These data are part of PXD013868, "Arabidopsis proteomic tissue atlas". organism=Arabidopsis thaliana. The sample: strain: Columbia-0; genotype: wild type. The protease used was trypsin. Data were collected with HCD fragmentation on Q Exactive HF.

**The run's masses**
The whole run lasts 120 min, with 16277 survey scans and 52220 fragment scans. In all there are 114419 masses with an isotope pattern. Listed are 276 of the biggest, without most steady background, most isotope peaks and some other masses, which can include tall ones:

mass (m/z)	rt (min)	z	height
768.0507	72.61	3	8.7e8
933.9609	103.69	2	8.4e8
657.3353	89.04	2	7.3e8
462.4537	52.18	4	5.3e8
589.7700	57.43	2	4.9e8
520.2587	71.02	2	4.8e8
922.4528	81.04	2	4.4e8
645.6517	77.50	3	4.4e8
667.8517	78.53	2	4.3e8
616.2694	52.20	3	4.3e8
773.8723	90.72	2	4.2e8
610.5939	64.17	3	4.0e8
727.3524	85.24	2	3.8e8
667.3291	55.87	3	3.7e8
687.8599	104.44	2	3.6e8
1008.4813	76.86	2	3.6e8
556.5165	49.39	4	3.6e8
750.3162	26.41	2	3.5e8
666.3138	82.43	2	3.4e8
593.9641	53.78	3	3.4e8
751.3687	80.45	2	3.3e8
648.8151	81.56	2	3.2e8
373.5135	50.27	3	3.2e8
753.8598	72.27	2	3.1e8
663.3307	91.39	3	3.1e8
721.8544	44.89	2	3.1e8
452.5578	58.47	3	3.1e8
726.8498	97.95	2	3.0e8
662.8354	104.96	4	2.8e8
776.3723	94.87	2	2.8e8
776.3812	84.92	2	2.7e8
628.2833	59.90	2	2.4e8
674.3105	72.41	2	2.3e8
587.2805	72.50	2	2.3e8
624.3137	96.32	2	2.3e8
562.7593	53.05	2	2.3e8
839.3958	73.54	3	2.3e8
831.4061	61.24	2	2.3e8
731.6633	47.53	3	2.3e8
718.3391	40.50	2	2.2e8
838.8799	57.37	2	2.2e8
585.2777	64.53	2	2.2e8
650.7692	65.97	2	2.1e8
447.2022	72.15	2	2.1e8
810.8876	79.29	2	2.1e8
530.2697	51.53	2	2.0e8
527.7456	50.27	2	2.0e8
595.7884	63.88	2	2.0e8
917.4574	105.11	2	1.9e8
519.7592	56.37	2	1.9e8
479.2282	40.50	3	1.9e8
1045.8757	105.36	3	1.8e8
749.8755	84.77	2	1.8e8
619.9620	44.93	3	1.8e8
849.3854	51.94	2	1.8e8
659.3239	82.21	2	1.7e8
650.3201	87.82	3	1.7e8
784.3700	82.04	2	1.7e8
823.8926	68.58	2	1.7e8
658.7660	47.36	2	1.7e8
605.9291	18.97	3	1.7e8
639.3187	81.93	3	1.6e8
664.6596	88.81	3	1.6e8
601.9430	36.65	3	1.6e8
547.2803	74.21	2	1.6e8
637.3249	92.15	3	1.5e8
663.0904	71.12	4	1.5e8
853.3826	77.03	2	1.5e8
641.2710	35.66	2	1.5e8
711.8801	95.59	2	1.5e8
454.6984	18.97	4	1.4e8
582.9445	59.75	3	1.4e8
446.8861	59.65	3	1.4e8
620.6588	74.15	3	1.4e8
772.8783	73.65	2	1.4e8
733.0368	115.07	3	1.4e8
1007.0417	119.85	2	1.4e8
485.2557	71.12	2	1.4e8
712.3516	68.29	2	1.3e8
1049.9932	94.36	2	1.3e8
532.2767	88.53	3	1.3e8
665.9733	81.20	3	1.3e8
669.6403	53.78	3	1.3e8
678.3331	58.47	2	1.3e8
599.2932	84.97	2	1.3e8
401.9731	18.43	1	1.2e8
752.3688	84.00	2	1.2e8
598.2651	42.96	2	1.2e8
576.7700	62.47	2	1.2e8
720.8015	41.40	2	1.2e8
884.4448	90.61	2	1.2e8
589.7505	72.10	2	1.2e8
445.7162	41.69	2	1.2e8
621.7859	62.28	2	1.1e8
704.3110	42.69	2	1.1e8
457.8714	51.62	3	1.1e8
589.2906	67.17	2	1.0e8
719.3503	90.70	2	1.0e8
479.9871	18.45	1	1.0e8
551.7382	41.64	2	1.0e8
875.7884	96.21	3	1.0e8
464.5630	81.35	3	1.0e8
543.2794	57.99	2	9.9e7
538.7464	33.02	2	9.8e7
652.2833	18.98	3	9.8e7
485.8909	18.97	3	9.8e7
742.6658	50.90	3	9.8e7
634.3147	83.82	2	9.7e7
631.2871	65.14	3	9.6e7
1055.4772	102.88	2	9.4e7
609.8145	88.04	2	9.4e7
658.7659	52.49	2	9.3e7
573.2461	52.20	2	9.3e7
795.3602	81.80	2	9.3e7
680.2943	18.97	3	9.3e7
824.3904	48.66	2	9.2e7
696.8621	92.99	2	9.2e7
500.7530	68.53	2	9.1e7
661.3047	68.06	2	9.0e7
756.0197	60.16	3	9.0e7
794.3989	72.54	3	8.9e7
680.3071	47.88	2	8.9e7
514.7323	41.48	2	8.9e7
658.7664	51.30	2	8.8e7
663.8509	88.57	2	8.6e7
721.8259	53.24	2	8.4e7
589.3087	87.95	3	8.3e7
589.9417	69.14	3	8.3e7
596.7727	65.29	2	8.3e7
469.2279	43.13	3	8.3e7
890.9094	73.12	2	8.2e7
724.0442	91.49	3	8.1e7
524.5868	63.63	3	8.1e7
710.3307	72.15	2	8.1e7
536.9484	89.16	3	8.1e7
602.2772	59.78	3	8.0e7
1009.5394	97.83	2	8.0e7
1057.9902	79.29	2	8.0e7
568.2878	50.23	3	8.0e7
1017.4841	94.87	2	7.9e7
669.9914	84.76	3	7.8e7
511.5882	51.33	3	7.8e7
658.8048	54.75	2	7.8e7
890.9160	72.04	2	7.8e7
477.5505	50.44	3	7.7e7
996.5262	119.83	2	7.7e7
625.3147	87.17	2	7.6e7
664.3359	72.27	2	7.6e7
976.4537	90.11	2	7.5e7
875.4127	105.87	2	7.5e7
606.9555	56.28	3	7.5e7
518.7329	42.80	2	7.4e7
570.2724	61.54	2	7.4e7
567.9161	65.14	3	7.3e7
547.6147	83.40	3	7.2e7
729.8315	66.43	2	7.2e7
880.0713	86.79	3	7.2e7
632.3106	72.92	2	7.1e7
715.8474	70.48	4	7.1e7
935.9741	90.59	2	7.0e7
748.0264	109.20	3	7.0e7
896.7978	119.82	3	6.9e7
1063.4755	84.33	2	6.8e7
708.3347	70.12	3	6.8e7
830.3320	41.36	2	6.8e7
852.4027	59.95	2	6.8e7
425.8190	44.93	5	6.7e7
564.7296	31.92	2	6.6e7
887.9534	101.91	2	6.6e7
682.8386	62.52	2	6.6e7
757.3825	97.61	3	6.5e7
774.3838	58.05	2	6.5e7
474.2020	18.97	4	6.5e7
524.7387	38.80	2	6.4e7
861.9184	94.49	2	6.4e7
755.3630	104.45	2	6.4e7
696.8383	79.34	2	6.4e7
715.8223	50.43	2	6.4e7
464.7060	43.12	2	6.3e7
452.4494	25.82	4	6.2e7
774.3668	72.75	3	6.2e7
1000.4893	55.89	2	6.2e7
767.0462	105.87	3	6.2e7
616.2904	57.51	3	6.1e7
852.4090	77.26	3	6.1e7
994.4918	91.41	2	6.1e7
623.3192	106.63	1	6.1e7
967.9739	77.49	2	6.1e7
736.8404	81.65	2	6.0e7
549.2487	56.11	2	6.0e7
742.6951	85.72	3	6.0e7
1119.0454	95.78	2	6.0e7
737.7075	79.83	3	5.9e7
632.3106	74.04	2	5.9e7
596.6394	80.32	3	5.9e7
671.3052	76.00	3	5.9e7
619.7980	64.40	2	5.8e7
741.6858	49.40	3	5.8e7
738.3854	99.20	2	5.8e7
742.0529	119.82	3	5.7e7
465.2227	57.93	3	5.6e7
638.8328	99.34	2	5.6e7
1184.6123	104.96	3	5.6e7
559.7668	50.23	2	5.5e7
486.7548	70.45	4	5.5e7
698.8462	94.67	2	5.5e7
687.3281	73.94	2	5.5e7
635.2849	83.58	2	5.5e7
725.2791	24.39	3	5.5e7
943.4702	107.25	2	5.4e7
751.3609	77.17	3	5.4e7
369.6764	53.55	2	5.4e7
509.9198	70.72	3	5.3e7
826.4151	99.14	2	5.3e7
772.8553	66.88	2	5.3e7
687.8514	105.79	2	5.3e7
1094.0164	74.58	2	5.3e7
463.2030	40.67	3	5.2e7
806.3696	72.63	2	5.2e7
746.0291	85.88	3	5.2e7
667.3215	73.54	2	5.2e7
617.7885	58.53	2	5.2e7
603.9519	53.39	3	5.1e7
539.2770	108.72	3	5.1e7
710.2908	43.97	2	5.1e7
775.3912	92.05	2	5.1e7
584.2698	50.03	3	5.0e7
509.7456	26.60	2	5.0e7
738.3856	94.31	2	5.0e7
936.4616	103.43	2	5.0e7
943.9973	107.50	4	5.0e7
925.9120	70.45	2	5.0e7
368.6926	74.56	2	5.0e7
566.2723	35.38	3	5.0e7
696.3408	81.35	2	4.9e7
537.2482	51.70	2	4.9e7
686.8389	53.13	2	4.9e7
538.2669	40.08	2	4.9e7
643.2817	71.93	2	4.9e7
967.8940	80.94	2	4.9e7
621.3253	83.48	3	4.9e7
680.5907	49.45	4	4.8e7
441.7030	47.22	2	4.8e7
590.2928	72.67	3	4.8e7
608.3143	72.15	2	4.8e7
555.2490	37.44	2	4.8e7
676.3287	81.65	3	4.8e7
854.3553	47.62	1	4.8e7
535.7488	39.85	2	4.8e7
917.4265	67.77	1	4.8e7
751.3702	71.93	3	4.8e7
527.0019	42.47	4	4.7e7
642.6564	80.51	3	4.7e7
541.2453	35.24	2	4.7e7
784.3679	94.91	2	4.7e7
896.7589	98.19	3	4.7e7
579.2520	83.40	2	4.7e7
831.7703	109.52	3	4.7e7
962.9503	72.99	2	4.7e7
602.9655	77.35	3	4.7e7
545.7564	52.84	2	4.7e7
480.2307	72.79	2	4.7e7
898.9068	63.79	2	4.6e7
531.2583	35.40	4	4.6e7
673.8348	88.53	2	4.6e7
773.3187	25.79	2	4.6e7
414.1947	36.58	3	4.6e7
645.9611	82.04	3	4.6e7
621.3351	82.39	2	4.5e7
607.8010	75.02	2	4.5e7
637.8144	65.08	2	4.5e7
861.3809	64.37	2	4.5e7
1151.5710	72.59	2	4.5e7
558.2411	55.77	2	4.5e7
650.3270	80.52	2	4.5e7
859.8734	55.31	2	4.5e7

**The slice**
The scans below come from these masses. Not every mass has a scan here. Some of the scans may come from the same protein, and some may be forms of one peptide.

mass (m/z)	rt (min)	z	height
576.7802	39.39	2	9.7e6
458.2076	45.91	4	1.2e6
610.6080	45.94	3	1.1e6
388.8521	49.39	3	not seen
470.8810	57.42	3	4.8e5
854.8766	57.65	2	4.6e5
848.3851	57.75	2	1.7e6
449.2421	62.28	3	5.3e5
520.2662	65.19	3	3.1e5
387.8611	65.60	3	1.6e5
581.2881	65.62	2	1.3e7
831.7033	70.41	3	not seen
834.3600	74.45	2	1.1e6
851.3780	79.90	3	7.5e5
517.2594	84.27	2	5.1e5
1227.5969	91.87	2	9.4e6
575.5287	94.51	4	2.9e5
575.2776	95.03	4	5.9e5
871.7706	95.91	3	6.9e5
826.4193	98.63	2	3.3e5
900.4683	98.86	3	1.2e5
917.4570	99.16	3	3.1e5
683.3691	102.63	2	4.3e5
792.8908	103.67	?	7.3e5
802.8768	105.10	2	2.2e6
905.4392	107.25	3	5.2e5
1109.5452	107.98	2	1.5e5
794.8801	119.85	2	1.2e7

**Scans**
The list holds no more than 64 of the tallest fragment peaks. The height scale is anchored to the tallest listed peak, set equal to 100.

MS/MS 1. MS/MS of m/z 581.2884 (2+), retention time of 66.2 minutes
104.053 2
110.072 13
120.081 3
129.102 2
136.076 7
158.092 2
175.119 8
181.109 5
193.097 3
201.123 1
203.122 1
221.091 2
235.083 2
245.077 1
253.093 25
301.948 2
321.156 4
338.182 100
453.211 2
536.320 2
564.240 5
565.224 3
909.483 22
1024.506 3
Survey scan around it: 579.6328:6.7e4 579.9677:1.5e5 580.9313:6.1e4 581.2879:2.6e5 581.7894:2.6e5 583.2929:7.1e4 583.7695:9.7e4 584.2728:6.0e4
Peptide candidates:
- HDPFEVYVR 95%
Peaks accounted for: 110.07 Imm-H; 120.08 Imm-F; 136.08 Imm-Y; 158.09 y_1-NH3; 175.12 y_1; 235.08 b_2-H2O; 253.09 b_2; 536.32 y_4; 909.48 y_7; 1024.51 y_8

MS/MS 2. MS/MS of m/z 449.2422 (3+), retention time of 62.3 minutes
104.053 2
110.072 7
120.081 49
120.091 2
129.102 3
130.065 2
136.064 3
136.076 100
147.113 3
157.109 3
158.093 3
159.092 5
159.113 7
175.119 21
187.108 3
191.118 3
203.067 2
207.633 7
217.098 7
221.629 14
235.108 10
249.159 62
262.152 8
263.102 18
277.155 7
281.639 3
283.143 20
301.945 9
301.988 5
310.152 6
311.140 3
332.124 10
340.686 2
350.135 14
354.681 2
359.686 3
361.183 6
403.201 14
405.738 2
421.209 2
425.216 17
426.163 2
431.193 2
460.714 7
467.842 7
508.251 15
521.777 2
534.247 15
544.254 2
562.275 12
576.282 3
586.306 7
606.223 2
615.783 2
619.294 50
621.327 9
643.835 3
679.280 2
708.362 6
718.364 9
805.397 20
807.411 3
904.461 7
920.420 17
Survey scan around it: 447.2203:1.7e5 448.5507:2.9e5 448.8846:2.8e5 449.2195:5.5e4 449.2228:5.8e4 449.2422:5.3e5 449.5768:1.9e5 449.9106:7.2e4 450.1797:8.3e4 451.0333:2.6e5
Peptide candidates:
- RREPWLFGER 99%
Peaks accounted for: 120.08 Imm-F; 157.11 b_2++; 158.09 y_1-NH3; 159.09 Imm-W; 175.12 y_1; 221.63 b_3++; 354.68 b_5-NH3++; 361.18 y_3; 508.25 y_4; 521.78 b_8++; 586.31 b_9++; 621.33 y_5; 708.36 b_5-NH3; 807.41 y_6; 904.46 y_7

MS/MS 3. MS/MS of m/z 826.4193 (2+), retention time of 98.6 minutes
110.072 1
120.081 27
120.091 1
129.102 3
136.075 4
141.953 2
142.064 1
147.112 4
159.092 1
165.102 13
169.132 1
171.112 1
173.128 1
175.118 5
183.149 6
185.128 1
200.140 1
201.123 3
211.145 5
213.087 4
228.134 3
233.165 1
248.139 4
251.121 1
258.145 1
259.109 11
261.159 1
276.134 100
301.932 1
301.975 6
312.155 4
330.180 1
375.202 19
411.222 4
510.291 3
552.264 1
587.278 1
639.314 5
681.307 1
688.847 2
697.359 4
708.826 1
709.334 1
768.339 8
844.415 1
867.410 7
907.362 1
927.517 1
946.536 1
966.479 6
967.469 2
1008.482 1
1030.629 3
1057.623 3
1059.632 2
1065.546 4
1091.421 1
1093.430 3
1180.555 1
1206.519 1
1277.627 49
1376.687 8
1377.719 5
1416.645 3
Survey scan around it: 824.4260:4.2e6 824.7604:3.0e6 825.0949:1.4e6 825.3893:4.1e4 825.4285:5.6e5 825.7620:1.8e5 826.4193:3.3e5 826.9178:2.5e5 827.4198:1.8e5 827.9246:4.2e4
Peptide candidates:
- FQVPDVVVSEFEEK 90%
Peaks accounted for: 120.08 Imm-F; 129.10 y_1-H2O; 147.11 y_1; 200.14 int. QV-CO; 213.09 int. PD; 228.13 int. QV; 248.14 a_2; 258.15 y_2-H2O; 259.11 b_2-NH3; 276.13 b_2; 312.16 int. VPD; 375.20 b_3; 411.22 int. VPDV; 510.29 int. PDVVV; 552.26 y_4; 587.28 b_5; 639.31 y_11++; 681.31 y_5; 688.85 y_12++; 768.34 y_6; 867.41 y_7; 966.48 y_8; 1065.55 y_9; 1180.56 y_10; 1277.63 y_11; 1376.69 b_12

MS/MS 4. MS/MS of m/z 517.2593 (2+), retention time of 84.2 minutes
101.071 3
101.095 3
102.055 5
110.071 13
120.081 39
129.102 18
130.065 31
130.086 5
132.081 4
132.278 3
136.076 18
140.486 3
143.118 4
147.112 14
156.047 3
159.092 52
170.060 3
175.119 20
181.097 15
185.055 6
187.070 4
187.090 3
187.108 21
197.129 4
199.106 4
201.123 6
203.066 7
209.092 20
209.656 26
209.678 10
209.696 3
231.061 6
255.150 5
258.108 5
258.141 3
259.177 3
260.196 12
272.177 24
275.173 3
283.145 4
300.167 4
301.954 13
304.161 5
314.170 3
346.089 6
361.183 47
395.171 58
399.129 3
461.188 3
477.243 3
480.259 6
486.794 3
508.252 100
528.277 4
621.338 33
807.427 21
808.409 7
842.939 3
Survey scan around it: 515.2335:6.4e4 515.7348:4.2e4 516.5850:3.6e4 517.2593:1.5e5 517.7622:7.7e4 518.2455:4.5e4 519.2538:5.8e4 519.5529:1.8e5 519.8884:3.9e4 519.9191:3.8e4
Compared with scan 2, this peptide measures about 312.20 Da lighter. Recurring here: that scan's y_1, y_3, y_4 and y_5.
Peptide candidates:
- EPWLFGER 99%
Peaks accounted for: 102.06 a_1; 120.08 Imm-F; 159.09 Imm-W; 175.12 y_1; 187.07 int. GE; 199.11 a_2; 209.09 b_2-H2O; 304.16 y_2; 361.18 y_3; 395.17 b_3-H2O; 508.25 y_4; 621.34 y_5

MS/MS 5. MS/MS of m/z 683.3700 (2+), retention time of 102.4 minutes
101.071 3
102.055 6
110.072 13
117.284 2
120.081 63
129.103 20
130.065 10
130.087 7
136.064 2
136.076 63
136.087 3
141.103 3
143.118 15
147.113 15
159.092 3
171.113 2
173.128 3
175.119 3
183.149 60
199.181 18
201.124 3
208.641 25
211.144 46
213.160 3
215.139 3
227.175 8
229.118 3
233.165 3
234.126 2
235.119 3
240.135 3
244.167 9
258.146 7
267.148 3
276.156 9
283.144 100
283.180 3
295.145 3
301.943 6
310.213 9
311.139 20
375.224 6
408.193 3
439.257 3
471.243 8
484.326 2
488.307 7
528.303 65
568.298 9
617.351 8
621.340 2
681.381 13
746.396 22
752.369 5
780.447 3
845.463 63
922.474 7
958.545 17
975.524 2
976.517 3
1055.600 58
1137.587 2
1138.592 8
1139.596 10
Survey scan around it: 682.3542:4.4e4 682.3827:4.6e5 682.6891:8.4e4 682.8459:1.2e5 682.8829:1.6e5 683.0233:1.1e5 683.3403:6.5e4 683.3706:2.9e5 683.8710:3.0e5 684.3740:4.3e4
Peptide candidates:
- FYPIVEELVEK 99%
Peaks accounted for: 102.06 Imm-E; 120.08 Imm-F; 129.10 y_1-H2O; 130.09 y_1-NH3; 136.08 Imm-Y; 147.11 y_1; 183.15 int. PI-CO; 201.12 int. VE-CO; 211.14 int. PI; 213.16 int. IV; 229.12 int. VE; 258.15 y_2-H2O; 276.16 y_2; 283.14 a_2; 310.21 int. PIV; 311.14 b_2; 375.22 y_3; 408.19 b_3; 439.26 int. PIVE; 471.24 int. IVEE; 488.31 y_4; 528.30 y_9++; 568.30 int. PIVEE; 617.35 y_5; 681.38 int. PIVEEL; 746.40 y_6; 845.46 y_7; 958.55 y_8; 1055.60 y_9

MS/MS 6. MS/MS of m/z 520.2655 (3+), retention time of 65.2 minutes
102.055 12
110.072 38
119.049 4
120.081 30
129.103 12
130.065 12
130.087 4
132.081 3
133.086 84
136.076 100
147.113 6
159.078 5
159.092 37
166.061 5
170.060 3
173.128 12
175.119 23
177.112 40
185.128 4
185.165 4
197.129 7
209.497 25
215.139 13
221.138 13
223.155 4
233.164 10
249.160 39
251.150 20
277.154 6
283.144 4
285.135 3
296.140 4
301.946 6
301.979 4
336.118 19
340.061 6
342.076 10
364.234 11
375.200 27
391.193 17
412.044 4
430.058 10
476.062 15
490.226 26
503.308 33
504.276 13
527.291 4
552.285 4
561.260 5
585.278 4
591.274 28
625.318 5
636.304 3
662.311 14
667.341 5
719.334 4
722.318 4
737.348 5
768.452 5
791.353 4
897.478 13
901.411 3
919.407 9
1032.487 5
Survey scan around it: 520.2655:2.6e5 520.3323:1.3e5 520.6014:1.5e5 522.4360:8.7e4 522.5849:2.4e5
Peptide candidates:
- YLIHLGAEATDAER 99%
Peaks accounted for: 102.06 Imm-E; 110.07 Imm-H; 136.08 Imm-Y; 175.12 y_1; 249.16 a_2; 277.15 b_2; 296.14 y_5++; 364.23 int. LIH; 375.20 y_3; 490.23 y_4; 527.29 b_4; 585.28 y_11++; 591.27 y_5; 662.31 y_6; 768.45 b_7; 791.35 y_7; 897.48 b_8; 901.41 y_9-H2O; 919.41 y_9; 1032.49 y_10

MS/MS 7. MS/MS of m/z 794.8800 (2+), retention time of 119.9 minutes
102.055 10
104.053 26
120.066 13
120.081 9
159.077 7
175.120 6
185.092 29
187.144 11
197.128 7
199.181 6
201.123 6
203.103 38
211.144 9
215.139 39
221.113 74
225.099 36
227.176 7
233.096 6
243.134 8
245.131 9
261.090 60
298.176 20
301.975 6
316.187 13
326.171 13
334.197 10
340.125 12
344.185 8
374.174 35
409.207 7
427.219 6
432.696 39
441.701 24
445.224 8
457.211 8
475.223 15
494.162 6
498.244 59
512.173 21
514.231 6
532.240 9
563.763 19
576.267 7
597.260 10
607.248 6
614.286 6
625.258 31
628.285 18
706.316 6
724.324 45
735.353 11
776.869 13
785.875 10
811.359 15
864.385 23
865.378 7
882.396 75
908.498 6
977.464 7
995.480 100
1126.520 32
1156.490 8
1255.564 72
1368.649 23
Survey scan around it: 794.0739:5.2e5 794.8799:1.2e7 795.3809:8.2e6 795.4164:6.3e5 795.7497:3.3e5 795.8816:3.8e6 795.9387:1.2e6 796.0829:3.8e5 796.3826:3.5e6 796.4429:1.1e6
Peptide candidates:
- SHDGDIVSAIMELTT 99%
Peaks accounted for: 102.06 y_1-H2O; 104.05 Imm-M; 120.07 y_1; 159.08 int. SA; 187.14 int. LT-CO; 197.13 int. LT-H2O; 203.10 y_2-H2O; 215.14 int. LT; 221.11 y_2; 225.10 b_2; 233.10 int. ME-CO; 243.13 int. EL; 245.13 int. IM; 261.09 int. ME; 316.19 y_3-H2O; 326.17 int. ELT-H2O; 334.20 y_3; 340.13 b_3; 344.19 int. ELT; 374.17 int. IME; 432.70 b_9-H2O++; 441.70 b_9++; 475.22 int. MELT; 494.16 b_5-H2O; 498.24 b_10++; 512.17 b_5; 563.76 b_11++; 576.27 y_5-H2O; 597.26 a_6; 607.25 b_6-H2O; 625.26 b_6; 628.29 b_12++; 706.32 b_7-H2O; 724.32 b_7; 735.35 b_14++; 785.88 p-H2O++; 811.36 b_8; 864.39 b_9-H2O; 882.40 b_9; 977.46 b_10-H2O; 995.48 b_10; 1126.52 b_11; 1255.56 b_12; 1368.65 b_13

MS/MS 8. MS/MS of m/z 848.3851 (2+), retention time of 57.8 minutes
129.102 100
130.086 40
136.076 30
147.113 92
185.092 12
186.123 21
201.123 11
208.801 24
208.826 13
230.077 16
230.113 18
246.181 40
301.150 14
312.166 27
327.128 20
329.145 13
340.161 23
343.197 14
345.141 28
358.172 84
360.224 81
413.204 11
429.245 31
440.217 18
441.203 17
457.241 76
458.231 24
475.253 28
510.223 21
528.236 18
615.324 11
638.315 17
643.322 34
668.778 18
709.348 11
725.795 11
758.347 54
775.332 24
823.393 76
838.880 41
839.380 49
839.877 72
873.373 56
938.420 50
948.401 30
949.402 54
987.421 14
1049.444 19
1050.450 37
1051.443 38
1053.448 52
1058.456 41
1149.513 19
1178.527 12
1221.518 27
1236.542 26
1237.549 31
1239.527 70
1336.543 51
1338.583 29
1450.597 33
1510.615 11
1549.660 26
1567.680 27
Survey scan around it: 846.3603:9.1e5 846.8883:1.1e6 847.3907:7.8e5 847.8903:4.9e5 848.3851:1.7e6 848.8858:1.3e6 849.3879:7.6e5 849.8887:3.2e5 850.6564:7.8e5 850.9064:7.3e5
Peptide candidates:
- QTDLSVTPADEEEMK as its M+3 isotope 85%
Peaks accounted for: 129.10 y_1-H2O; 130.09 y_1-NH3; 147.11 y_1; 230.11 b_2; 327.13 b_3-H2O; 345.14 b_3; 440.22 b_4-H2O; 441.20 b_4-NH3; 458.23 b_4; 528.24 b_5-NH3; 948.40 y_8; 949.40 y_8 iso1; 1049.44 y_9; 1050.45 y_9 iso1

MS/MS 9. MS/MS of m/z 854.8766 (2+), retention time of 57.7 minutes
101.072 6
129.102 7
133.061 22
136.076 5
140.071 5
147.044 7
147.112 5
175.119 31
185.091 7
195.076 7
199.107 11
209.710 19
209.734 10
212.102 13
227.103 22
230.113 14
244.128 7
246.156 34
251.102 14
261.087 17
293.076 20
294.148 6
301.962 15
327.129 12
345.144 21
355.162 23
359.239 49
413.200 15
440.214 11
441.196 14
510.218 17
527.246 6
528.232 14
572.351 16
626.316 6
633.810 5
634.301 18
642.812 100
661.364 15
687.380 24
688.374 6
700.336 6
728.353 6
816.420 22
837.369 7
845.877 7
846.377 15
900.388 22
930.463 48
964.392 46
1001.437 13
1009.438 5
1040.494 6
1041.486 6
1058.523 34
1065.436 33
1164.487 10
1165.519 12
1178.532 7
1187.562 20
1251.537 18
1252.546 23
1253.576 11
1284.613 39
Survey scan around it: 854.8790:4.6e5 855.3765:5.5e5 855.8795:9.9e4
Peptide candidates:
- QTDLSVTPADEEEM(ox)K 90%
Peaks accounted for: 101.07 a_1; 129.10 y_1-H2O; 147.11 y_1; 212.10 b_2-H2O; 230.11 b_2; 294.15 y_2; 327.13 b_3-H2O; 345.14 b_3; 440.21 b_4-H2O; 441.20 b_4-NH3; 527.25 b_5-H2O; 528.23 b_5-NH3; 626.32 b_6-H2O; 845.88 p-H2O++; 900.39 y_8-CH4SO; 964.39 y_8; 1001.44 y_9-CH4SO; 1065.44 y_9; 1251.54 y_11; 1252.55 y_11 iso1

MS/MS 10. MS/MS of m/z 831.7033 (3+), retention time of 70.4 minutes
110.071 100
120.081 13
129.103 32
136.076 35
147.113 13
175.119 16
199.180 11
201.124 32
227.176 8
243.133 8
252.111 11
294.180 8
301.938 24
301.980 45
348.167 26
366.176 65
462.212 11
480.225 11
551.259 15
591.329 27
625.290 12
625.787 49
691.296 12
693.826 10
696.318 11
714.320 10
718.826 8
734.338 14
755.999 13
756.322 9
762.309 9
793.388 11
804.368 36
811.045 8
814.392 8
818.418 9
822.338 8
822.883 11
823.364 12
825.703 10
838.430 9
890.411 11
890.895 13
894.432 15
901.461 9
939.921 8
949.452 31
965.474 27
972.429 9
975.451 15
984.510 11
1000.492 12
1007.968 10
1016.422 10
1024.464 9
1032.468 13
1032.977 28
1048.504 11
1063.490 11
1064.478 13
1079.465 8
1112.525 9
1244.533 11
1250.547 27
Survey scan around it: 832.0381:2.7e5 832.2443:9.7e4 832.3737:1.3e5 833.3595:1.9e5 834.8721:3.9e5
Peptide candidates:
- EVHNAYGYYFHM(ox)ATSDGLVM(ox)R 99%
Peaks accounted for: 110.07 Imm-H; 120.08 Imm-F; 136.08 Imm-Y; 175.12 y_1; 201.12 a_2; 252.11 int. HN; 348.17 b_3-H2O; 366.18 b_3; 462.21 b_4-H2O; 480.23 b_4; 551.26 b_5; 591.33 y_5; 625.29 y_11++; 691.30 b_11++; 696.32 b_6-H2O; 714.32 b_6; 793.39 y_7; 825.70 p-H2O+++; 890.41 y_15++; 894.43 y_8; 965.47 y_9; 1032.47 y_18-CH4SO++; 1032.98 y_18-CH4SO++ iso1; 1048.50 y_10-CH4SO; 1064.48 y_18++; 1079.47 b_9-H2O; 1112.53 y_10; 1244.53 b_10

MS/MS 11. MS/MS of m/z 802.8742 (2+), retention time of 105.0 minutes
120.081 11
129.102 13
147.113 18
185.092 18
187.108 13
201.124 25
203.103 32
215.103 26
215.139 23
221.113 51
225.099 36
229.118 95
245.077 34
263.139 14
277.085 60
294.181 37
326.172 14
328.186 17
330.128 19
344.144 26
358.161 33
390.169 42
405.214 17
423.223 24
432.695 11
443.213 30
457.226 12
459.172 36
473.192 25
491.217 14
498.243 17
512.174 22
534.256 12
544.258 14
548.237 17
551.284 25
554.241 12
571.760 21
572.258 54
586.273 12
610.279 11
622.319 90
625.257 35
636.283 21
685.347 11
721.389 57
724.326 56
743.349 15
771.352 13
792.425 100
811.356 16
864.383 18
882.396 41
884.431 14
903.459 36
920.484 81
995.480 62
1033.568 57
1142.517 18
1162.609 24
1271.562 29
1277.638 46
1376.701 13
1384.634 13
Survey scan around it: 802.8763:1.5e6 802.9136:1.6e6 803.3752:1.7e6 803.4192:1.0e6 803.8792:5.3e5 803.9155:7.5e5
Against scan 7, the neutral mass is about 15.99 Da heavier. The peaks in common include that scan's b_5, b_6, b_7, b_8, b_9, b_10, b_10++ and y_2. Moved by the same mass, divided by the ion's charge: that scan's b_11 to 1142.52, b_11++ to 571.76, b_12 to 1271.56, b_12++ to 636.28, b_13 to 1384.63.
Peptide candidates:
- SHDGDIVSAIM(ox)ELTT 99%
Peaks accounted for: 203.10 y_2-H2O; 221.11 y_2; 225.10 b_2; 390.17 int. IM(ox)E; 432.70 b_9-H2O++; 491.22 int. M(ox)ELT; 498.24 b_10++; 512.17 b_5; 571.76 b_11++; 610.28 y_5; 625.26 b_6; 636.28 b_12++; 724.33 b_7; 743.35 b_14++; 811.36 b_8; 864.38 b_9-H2O; 882.40 b_9; 995.48 b_10; 1142.52 b_11; 1271.56 b_12; 1384.63 b_13
Probable second peptide in the scan: IDVDELQAVAQEFK/2 at m/z 802.91, with 147.11 y_1; 229.12 b_2; 294.18 y_2; 328.19 b_3; 423.22 y_3; 443.21 b_4; 551.28 y_4; 572.26 b_5; 622.32 y_5; 721.39 y_6; 792.43 y_7; 884.43 b_8; 920.48 y_8; 1033.57 y_9; 1162.61 y_10; 1277.64 y_11; 1376.70 y_12

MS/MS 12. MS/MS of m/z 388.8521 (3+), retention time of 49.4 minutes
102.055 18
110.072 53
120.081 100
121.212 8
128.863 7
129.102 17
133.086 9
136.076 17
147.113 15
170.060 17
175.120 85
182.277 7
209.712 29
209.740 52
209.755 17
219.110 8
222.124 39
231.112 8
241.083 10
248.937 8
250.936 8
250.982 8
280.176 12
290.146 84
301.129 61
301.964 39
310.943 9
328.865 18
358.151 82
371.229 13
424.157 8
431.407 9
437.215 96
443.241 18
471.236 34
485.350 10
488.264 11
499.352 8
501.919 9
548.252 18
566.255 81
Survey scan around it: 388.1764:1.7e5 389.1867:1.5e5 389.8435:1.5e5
Peptide candidates:
- YHGLQEFDR 99%
Peaks accounted for: 102.06 Imm-E; 110.07 Imm-H; 120.08 Imm-F; 136.08 Imm-Y; 175.12 y_1; 219.11 y_3++; 290.15 y_2; 301.13 b_2; 358.15 b_3; 437.22 y_3; 443.24 a_4; 471.24 b_4; 548.25 y_4-H2O; 566.26 y_4

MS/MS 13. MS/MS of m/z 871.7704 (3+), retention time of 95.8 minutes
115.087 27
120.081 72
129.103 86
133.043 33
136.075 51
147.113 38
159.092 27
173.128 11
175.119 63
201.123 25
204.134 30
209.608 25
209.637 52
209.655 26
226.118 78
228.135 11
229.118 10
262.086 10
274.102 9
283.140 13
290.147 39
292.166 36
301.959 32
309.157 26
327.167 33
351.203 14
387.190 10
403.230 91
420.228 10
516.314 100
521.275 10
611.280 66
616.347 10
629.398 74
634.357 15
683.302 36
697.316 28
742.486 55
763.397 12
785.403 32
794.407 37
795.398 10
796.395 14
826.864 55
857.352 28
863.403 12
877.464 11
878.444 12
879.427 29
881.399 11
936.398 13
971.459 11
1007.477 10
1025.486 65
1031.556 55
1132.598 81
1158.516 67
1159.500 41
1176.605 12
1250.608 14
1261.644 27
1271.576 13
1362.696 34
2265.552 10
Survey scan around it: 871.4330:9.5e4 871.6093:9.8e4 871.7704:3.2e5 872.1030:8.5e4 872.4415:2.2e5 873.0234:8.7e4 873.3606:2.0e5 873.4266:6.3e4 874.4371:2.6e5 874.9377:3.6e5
Peptide candidates:
- YKQTIEDFPQTETC(cam)ELLILDR as its M+1 isotope 99%
Peaks accounted for: 120.08 Imm-F; 133.04 Imm-C(cam); 136.08 Imm-Y; 175.12 y_1; 201.12 int. LD-CO; 226.12 int. PQ; 229.12 int. LD; 262.09 int. TC(cam); 290.15 y_2; 292.17 b_2; 309.16 int. PQT-H2O; 327.17 int. PQT; 403.23 y_3; 420.23 b_3; 516.31 y_4; 521.28 b_4; 616.35 b_5-H2O; 629.40 y_5; 634.36 b_5; 742.49 y_6; 763.40 b_6; 785.40 y_13-H2O++; 794.41 y_13++; 1007.48 b_8-H2O; 1025.49 b_8; 1031.56 y_8; 1132.60 y_9; 1250.61 b_10; 1261.64 y_10; 1362.70 y_11

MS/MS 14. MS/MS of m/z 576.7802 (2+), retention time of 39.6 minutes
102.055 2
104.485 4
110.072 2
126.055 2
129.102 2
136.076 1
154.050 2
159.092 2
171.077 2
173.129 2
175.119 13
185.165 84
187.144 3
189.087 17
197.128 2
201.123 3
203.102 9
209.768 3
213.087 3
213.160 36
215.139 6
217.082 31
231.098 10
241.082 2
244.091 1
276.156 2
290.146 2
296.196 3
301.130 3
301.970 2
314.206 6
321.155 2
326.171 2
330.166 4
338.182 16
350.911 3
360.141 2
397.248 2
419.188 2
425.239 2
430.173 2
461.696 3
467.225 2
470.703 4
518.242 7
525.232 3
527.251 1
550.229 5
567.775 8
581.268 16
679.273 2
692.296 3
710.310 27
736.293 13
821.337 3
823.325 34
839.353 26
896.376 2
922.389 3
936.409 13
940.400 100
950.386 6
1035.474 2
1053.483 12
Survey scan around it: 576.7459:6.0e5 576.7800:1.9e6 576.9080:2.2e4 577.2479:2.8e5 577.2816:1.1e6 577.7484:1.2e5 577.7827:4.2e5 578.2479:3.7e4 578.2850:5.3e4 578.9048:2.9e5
Peptide candidates:
- VLTEENEYR 99%
Peaks accounted for: 102.06 Imm-E; 136.08 Imm-Y; 175.12 y_1; 185.17 a_2; 187.14 int. LT-CO; 197.13 int. LT-H2O; 203.10 int. TE-CO; 213.09 int. TE-H2O; 213.16 b_2; 215.14 int. LT; 231.10 int. TE; 244.09 int. EN; 296.20 b_3-H2O; 314.21 b_3; 321.16 y_2-NH3; 338.18 y_2; 360.14 int. TEE; 425.24 b_4-H2O; 461.70 y_7-H2O++; 467.23 y_3; 470.70 y_7++; 518.24 y_8-H2O++; 527.25 y_8++; 567.78 p-H2O++; 581.27 y_4; 692.30 y_5-H2O; 710.31 y_5; 821.34 y_6-H2O; 839.35 y_6; 922.39 y_7-H2O; 940.40 y_7; 1035.47 y_8-H2O; 1053.48 y_8

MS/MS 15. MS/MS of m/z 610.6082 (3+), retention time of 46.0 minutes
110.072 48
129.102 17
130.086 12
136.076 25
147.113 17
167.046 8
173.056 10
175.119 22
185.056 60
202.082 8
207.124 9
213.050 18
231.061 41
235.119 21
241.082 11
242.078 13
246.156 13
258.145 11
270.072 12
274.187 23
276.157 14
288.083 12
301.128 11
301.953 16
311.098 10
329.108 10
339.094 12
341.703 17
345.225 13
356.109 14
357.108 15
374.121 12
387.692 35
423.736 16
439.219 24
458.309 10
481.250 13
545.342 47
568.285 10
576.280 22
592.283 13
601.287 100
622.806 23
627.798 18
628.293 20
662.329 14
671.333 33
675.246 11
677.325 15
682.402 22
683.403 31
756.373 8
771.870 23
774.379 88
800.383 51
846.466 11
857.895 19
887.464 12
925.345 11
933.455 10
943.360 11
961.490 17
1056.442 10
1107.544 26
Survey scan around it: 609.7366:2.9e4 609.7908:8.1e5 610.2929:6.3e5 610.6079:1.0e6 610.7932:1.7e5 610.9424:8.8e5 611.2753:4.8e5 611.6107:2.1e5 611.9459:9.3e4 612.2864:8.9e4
Peptide candidates:
- DN(deam)GSNPHGYLPTHYEK 99%
Peaks accounted for: 110.07 Imm-H; 129.10 y_1-H2O; 130.09 y_1-NH3; 136.08 Imm-Y; 147.11 y_1; 173.06 int. N(deam)G; 202.08 int. SN; 207.12 int. PH-CO; 213.05 b_2-H2O; 231.06 b_2; 235.12 int. PH; 258.15 y_2-H2O; 270.07 b_3-H2O; 276.16 y_2; 288.08 b_3; 301.13 int. HY; 357.11 b_4-H2O; 387.69 y_6++; 439.22 y_3; 568.29 int. PHGYL; 576.28 y_4; 622.81 y_10++; 662.33 y_11-H2O++; 671.33 y_11++; 677.33 y_5; 756.37 y_6-H2O; 771.87 y_13++; 774.38 y_6; 800.38 y_14++; 857.90 y_15++; 887.46 y_7; 925.35 b_9-H2O; 943.36 b_9; 1056.44 b_10; 1107.54 y_9

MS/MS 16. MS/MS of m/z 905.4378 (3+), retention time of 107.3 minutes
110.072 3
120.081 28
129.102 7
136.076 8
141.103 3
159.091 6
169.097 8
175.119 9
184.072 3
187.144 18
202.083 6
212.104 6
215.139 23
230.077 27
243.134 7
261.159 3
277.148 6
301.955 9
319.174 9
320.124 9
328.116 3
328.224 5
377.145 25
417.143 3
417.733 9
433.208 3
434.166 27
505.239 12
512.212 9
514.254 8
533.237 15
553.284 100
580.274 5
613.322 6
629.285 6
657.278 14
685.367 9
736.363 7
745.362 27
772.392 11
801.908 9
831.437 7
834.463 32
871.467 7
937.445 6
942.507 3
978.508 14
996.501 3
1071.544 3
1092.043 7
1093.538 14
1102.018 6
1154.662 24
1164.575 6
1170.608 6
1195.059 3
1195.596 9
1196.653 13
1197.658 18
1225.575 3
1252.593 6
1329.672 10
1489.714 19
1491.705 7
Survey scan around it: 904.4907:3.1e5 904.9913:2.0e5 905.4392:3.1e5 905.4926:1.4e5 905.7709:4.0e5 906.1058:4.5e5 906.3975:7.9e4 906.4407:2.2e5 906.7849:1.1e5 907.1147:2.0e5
Peptide candidates:
- NDFGVW(kyn)EIFLPNNADGSPAIPHGSR 90%
Peaks accounted for: 110.07 Imm-H; 120.08 Imm-F; 141.10 int. PA-CO; 159.09 Imm-W; 169.10 int. PA; 175.12 y_1; 202.08 a_2; 212.10 int. PN; 215.14 int. EI-CO; 230.08 b_2; 243.13 int. EI; 261.16 int. IF; 277.15 y_5++; 319.17 y_3; 320.12 int. W(kyn)E; 377.15 b_3; 417.14 b_4-NH3; 417.73 y_8++; 433.21 int. W(kyn)EI; 434.17 b_4; 505.24 a_5; 512.21 int. PNNAD; 533.24 b_5; 553.28 y_5; 580.27 int. W(kyn)EIF; 736.36 y_15-H2O++; 745.36 y_15++; 801.91 y_16++; 834.46 y_8; 978.51 y_10; 996.50 y_19++; 1093.54 y_11; 1164.58 y_12; 1225.58 b_10; 1489.71 y_15

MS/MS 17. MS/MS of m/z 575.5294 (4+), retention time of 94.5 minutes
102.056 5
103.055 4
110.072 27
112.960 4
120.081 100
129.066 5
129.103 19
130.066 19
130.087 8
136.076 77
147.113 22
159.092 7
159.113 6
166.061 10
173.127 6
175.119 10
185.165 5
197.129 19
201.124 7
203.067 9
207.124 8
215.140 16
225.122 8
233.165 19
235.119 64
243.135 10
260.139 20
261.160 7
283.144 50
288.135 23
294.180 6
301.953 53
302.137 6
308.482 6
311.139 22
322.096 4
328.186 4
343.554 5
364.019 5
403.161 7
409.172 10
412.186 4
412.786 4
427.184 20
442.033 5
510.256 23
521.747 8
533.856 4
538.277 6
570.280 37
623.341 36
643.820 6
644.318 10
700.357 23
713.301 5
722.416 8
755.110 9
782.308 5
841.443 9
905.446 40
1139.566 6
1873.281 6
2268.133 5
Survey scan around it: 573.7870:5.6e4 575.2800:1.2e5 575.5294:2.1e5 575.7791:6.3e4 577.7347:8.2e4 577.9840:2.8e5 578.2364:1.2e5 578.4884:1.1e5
Peptide candidates:
- YFTWDSVLFPHPEEM(ox)QKK as its M+1 isotope 99%
Peaks accounted for: 102.06 Imm-E; 110.07 Imm-H; 120.08 Imm-F; 129.10 y_1-H2O; 130.09 y_1-NH3; 136.08 Imm-Y; 147.11 y_1; 159.09 Imm-W; 203.07 int. DS; 207.12 int. PH-CO; 233.17 int. LF-CO; 235.12 int. PH; 260.14 int. TW-CO; 261.16 int. LF; 283.14 a_2; 288.14 int. TW; 302.14 int. DSV; 311.14 b_2; 403.16 int. TWD; 412.19 b_3; 521.75 y_8++; 570.28 y_9++; 643.82 y_10++; 644.32 y_10++ iso1; 700.36 y_11++; 713.30 b_5; 782.31 b_6-H2O; 841.44 y_7-CH4SO; 905.45 y_7; 1139.57 y_9

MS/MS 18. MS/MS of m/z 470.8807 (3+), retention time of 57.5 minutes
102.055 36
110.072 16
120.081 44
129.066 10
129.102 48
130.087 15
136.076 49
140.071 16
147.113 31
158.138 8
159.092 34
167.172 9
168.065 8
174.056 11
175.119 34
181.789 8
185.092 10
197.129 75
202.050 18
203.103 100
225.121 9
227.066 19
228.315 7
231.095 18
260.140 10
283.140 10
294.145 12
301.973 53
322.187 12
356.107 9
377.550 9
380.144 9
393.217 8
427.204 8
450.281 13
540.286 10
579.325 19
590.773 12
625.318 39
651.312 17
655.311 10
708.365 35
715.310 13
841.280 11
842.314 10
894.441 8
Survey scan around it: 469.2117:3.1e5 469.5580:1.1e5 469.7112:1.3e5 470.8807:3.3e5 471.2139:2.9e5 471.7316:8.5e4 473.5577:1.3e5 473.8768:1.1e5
Peptide candidates:
- TEGDNWEEKFR 99%
Peaks accounted for: 102.06 Imm-E; 120.08 Imm-F; 159.09 Imm-W; 175.12 y_1; 203.10 a_2; 231.10 b_2; 322.19 y_2; 450.28 y_3; 579.33 y_4; 590.77 y_9++; 708.37 y_5; 894.44 y_6

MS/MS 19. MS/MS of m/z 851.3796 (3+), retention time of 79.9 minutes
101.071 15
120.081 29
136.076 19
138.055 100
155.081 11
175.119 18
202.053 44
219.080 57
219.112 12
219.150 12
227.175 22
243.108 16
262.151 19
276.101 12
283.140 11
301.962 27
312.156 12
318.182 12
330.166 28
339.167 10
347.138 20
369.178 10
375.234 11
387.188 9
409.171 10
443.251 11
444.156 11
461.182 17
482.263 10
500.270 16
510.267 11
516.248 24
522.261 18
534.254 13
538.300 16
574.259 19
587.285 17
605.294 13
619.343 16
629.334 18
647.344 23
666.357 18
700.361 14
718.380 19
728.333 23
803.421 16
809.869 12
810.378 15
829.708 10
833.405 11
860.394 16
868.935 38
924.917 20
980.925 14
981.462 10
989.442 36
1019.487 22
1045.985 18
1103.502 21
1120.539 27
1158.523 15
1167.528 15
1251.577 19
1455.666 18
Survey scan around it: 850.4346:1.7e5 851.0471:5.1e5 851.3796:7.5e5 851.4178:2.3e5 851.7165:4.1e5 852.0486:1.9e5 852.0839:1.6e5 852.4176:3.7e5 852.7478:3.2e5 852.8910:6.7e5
Peptide candidates:
- AM(ox)QNLEETYGFMTSEHQYISR as its M+1 isotope 99%
Peaks accounted for: 101.07 Imm-Q; 120.08 Imm-F; 136.08 Imm-Y; 155.08 b_2-CH4SO; 175.12 y_1; 219.08 b_2; 243.11 int. QN; 262.15 y_2; 276.10 int. M(ox)Q; 283.14 b_3-CH4SO; 347.14 b_3; 375.23 y_3; 444.16 b_4-NH3; 461.18 b_4; 510.27 b_5-CH4SO; 538.30 y_4; 574.26 b_5; 666.36 y_5; 728.33 y_12++; 803.42 y_6; 809.87 y_13++; 829.71 p-CH4SO+++; 860.39 y_14++; 924.92 y_15++; 980.93 y_16-NH3++; 989.44 y_16++; 1019.49 y_8; 1045.99 y_17++; 1103.50 y_9-NH3; 1120.54 y_9; 1158.52 y_19-NH3++; 1251.58 y_10; 1455.67 y_12

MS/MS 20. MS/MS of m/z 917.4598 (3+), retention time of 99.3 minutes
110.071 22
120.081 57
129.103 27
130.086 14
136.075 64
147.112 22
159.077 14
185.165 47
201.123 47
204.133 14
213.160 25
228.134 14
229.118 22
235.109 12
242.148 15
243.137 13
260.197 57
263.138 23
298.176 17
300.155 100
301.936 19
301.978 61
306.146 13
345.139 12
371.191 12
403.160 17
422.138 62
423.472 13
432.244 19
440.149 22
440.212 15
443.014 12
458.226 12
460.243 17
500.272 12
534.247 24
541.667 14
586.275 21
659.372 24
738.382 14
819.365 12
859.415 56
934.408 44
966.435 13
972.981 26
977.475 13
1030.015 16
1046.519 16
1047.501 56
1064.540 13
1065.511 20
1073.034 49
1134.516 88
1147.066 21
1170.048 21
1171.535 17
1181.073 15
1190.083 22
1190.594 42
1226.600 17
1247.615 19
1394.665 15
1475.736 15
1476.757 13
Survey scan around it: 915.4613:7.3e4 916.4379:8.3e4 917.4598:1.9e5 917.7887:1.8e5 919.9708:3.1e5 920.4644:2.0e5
Peptide candidates:
- ADIASFSLLDSGDGNGDKDVIGVAGDLK as its M+1 isotope 85%
- ADIASFSLLDSGDGN(deam)GDKDVIGVAGDLK 5%
Peaks accounted for under the best match: 120.08 Imm-F; 129.10 y_1-H2O; 130.09 y_1-NH3; 147.11 y_1; 159.08 a_2; 228.13 int. GVA; 243.14 y_5-H2O++; 260.20 y_2; 300.16 b_3; 306.15 int. ASF; 371.19 b_4; 432.24 y_4; 440.21 b_5-H2O; 458.23 b_5; 659.37 y_7; 972.98 y_20++; 1065.51 b_22-H2O++; 1073.03 y_22++; 1181.07 y_24-H2O++; 1190.08 y_24++; 1190.59 y_24++ iso1

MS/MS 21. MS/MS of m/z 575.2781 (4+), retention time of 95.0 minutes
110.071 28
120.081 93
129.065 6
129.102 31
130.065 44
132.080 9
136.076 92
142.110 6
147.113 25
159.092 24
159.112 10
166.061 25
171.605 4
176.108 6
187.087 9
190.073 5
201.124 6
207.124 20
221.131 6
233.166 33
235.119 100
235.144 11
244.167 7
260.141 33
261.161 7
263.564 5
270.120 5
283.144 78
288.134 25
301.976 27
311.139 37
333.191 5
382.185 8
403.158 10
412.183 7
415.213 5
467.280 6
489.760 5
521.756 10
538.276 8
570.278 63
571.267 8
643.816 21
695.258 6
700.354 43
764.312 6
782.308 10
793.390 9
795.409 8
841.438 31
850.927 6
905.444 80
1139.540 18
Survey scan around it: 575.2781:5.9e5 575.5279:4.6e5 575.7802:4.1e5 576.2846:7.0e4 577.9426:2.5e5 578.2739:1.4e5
Peptide candidates:
- YFTWDSVLFPHPEEM(ox)QKK 99%
Peaks accounted for: 110.07 Imm-H; 120.08 Imm-F; 129.10 y_1-H2O; 136.08 Imm-Y; 147.11 y_1; 159.09 Imm-W; 207.12 int. PH-CO; 233.17 int. LF-CO; 235.12 int. PH; 260.14 int. TW-CO; 261.16 int. LF; 283.14 a_2; 288.13 int. TW; 311.14 b_2; 382.19 int. FPH; 403.16 int. TWD; 412.18 b_3; 521.76 y_8++; 538.28 y_9-CH4SO++; 570.28 y_9++; 643.82 y_10++; 700.35 y_11++; 782.31 b_6-H2O; 793.39 y_13++; 841.44 y_7-CH4SO; 850.93 y_14++; 905.44 y_7; 1139.54 y_9

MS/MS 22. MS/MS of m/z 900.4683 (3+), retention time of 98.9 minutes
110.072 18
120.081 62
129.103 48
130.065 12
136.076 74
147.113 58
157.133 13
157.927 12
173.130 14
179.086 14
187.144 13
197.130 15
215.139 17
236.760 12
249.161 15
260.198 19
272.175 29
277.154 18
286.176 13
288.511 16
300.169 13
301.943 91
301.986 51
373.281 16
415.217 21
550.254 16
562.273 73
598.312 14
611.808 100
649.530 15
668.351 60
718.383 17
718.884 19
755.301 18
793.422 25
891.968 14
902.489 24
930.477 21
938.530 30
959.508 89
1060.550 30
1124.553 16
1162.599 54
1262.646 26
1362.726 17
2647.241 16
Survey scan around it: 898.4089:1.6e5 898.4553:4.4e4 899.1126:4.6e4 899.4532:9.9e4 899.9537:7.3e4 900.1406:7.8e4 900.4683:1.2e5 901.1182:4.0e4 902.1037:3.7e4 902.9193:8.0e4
Peptide candidates:
- YLVQHHMVDVIVTTTGGVEEDLIK as its M+3 isotope 90%
Peaks accounted for: 110.07 Imm-H; 129.10 y_1-H2O; 136.08 Imm-Y; 147.11 y_1; 187.14 y_3++; 249.16 a_2; 260.20 y_2; 277.15 b_2; 300.17 y_5-H2O++; 373.28 y_3; 562.27 b_9++; 611.81 b_10++; 668.35 b_11++; 902.49 y_8; 959.51 y_9; 1060.55 y_10; 1262.65 y_12

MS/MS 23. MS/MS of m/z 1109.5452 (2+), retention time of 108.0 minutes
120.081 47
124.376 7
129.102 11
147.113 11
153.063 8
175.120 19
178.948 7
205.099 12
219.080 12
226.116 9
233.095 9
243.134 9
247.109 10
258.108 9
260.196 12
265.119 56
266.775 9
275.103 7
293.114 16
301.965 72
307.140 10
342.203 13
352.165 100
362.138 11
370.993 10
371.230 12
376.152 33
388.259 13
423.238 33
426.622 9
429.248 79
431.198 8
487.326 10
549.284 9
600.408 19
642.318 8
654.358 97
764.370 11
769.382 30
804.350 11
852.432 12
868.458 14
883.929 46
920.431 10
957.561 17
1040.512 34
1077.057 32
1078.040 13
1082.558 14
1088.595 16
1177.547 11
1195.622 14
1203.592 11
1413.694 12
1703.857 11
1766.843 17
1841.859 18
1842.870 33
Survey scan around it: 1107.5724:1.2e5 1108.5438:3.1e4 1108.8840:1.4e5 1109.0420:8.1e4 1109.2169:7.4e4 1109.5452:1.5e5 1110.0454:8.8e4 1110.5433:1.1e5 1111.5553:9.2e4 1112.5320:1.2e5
Peptide candidates:
- FGFVPDLTHYLYTNNM(ox)LR as its M+1 isotope 90%
Peaks accounted for: 120.08 Imm-F; 175.12 y_1; 205.10 b_2; 352.17 b_3; 549.28 y_4; 764.37 y_6; 769.38 y_12-NH3++; 883.93 y_14++; 1040.51 y_8; 1177.55 b_10; 1203.59 y_9; 1766.84 y_14

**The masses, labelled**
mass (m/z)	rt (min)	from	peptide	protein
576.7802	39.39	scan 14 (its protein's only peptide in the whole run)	VLTEENEYR	CHC1 (rests on one peptide)
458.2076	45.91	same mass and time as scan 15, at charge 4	DN(deam)GSNPHGYLPTHYEK	PRP8A
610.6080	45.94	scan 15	DN(deam)GSNPHGYLPTHYEK	PRP8A
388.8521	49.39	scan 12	YHGLQEFDR	SBE2.1
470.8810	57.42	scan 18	TEGDNWEEKFR	PSL5
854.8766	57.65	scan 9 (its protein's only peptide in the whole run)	QTDLSVTPADEEEM(ox)K	MFDR (rests on one peptide)
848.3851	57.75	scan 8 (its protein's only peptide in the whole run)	QTDLSVTPADEEEMK as its M+3 isotope	MFDR (rests on one peptide)
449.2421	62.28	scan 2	RREPWLFGER	PSL5
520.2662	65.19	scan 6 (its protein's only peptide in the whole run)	YLIHLGAEATDAER	hypothetical protein (A0A7G2E1J7) (rests on one peptide)
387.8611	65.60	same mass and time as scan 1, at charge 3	HDPFEVYVR	PSL5
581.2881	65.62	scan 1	HDPFEVYVR	PSL5
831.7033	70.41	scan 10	EVHNAYGYYFHM(ox)ATSDGLVM(ox)R	PSL5
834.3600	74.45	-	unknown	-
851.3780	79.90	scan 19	AM(ox)QNLEETYGFMTSEHQYISR as its M+1 isotope	SBE2.1
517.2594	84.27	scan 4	EPWLFGER	PSL5
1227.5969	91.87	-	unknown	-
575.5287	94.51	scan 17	YFTWDSVLFPHPEEM(ox)QKK as its M+1 isotope	PSL5
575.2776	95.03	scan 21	YFTWDSVLFPHPEEM(ox)QKK	PSL5
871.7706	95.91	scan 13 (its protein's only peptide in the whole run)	YKQTIEDFPQTETC(cam)ELLILDR as its M+1 isotope	SEC1B (rests on one peptide)
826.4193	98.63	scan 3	FQVPDVVVSEFEEK	PSL5
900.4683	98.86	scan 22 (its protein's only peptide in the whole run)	YLVQHHMVDVIVTTTGGVEEDLIK as its M+3 isotope	DHS (rests on one peptide)
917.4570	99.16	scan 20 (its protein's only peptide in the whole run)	ADIASFSLLDSGDGNGDKDVIGVAGDLK as its M+1 isotope	At3g02760 (rests on one peptide)
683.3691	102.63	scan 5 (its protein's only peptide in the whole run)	FYPIVEELVEK	SEC1B (rests on one peptide)
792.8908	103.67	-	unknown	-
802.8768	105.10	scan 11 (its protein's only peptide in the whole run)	SHDGDIVSAIM(ox)ELTT	At3g49470 (rests on one peptide)
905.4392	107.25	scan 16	NDFGVW(kyn)EIFLPNNADGSPAIPHGSR	SBE2.1
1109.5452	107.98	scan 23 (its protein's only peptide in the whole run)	FGFVPDLTHYLYTNNM(ox)LR as its M+1 isotope	CHC1 (rests on one peptide)
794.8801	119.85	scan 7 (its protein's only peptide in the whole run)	SHDGDIVSAIMELTT	At3g49470 (rests on one peptide)

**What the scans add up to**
- Scans 1, 2, 3, 4, 10, 17, 18 and 21: 7 peptides of Probable glucan 1,3-alpha-glucosidase (PSL5, Q9FN05). These scans cover residues 109-122, 156-164, 191-201, 408-425, 540-560 and 653-662 of its 921 residues.
- Scans 5 and 13: 2 peptides of Protein transport Sec1b (SEC1B, Q9SZ77). These scans cover residues 240-260 and 519-529 of its 662 residues.
- Scans 12, 16 and 19: 3 peptides of 1,4-alpha-glucan-branching enzyme 2-1, chloroplastic/amyloplastic (SBE2.1, O23647). These scans cover residues 245-269 and 716-745 of its 858 residues.
- Scans 14 and 23: 2 peptides of Clathrin heavy chain 1 (CHC1, Q0WNJ6). These scans cover residues 795-812 and 973-981 of its 1705 residues.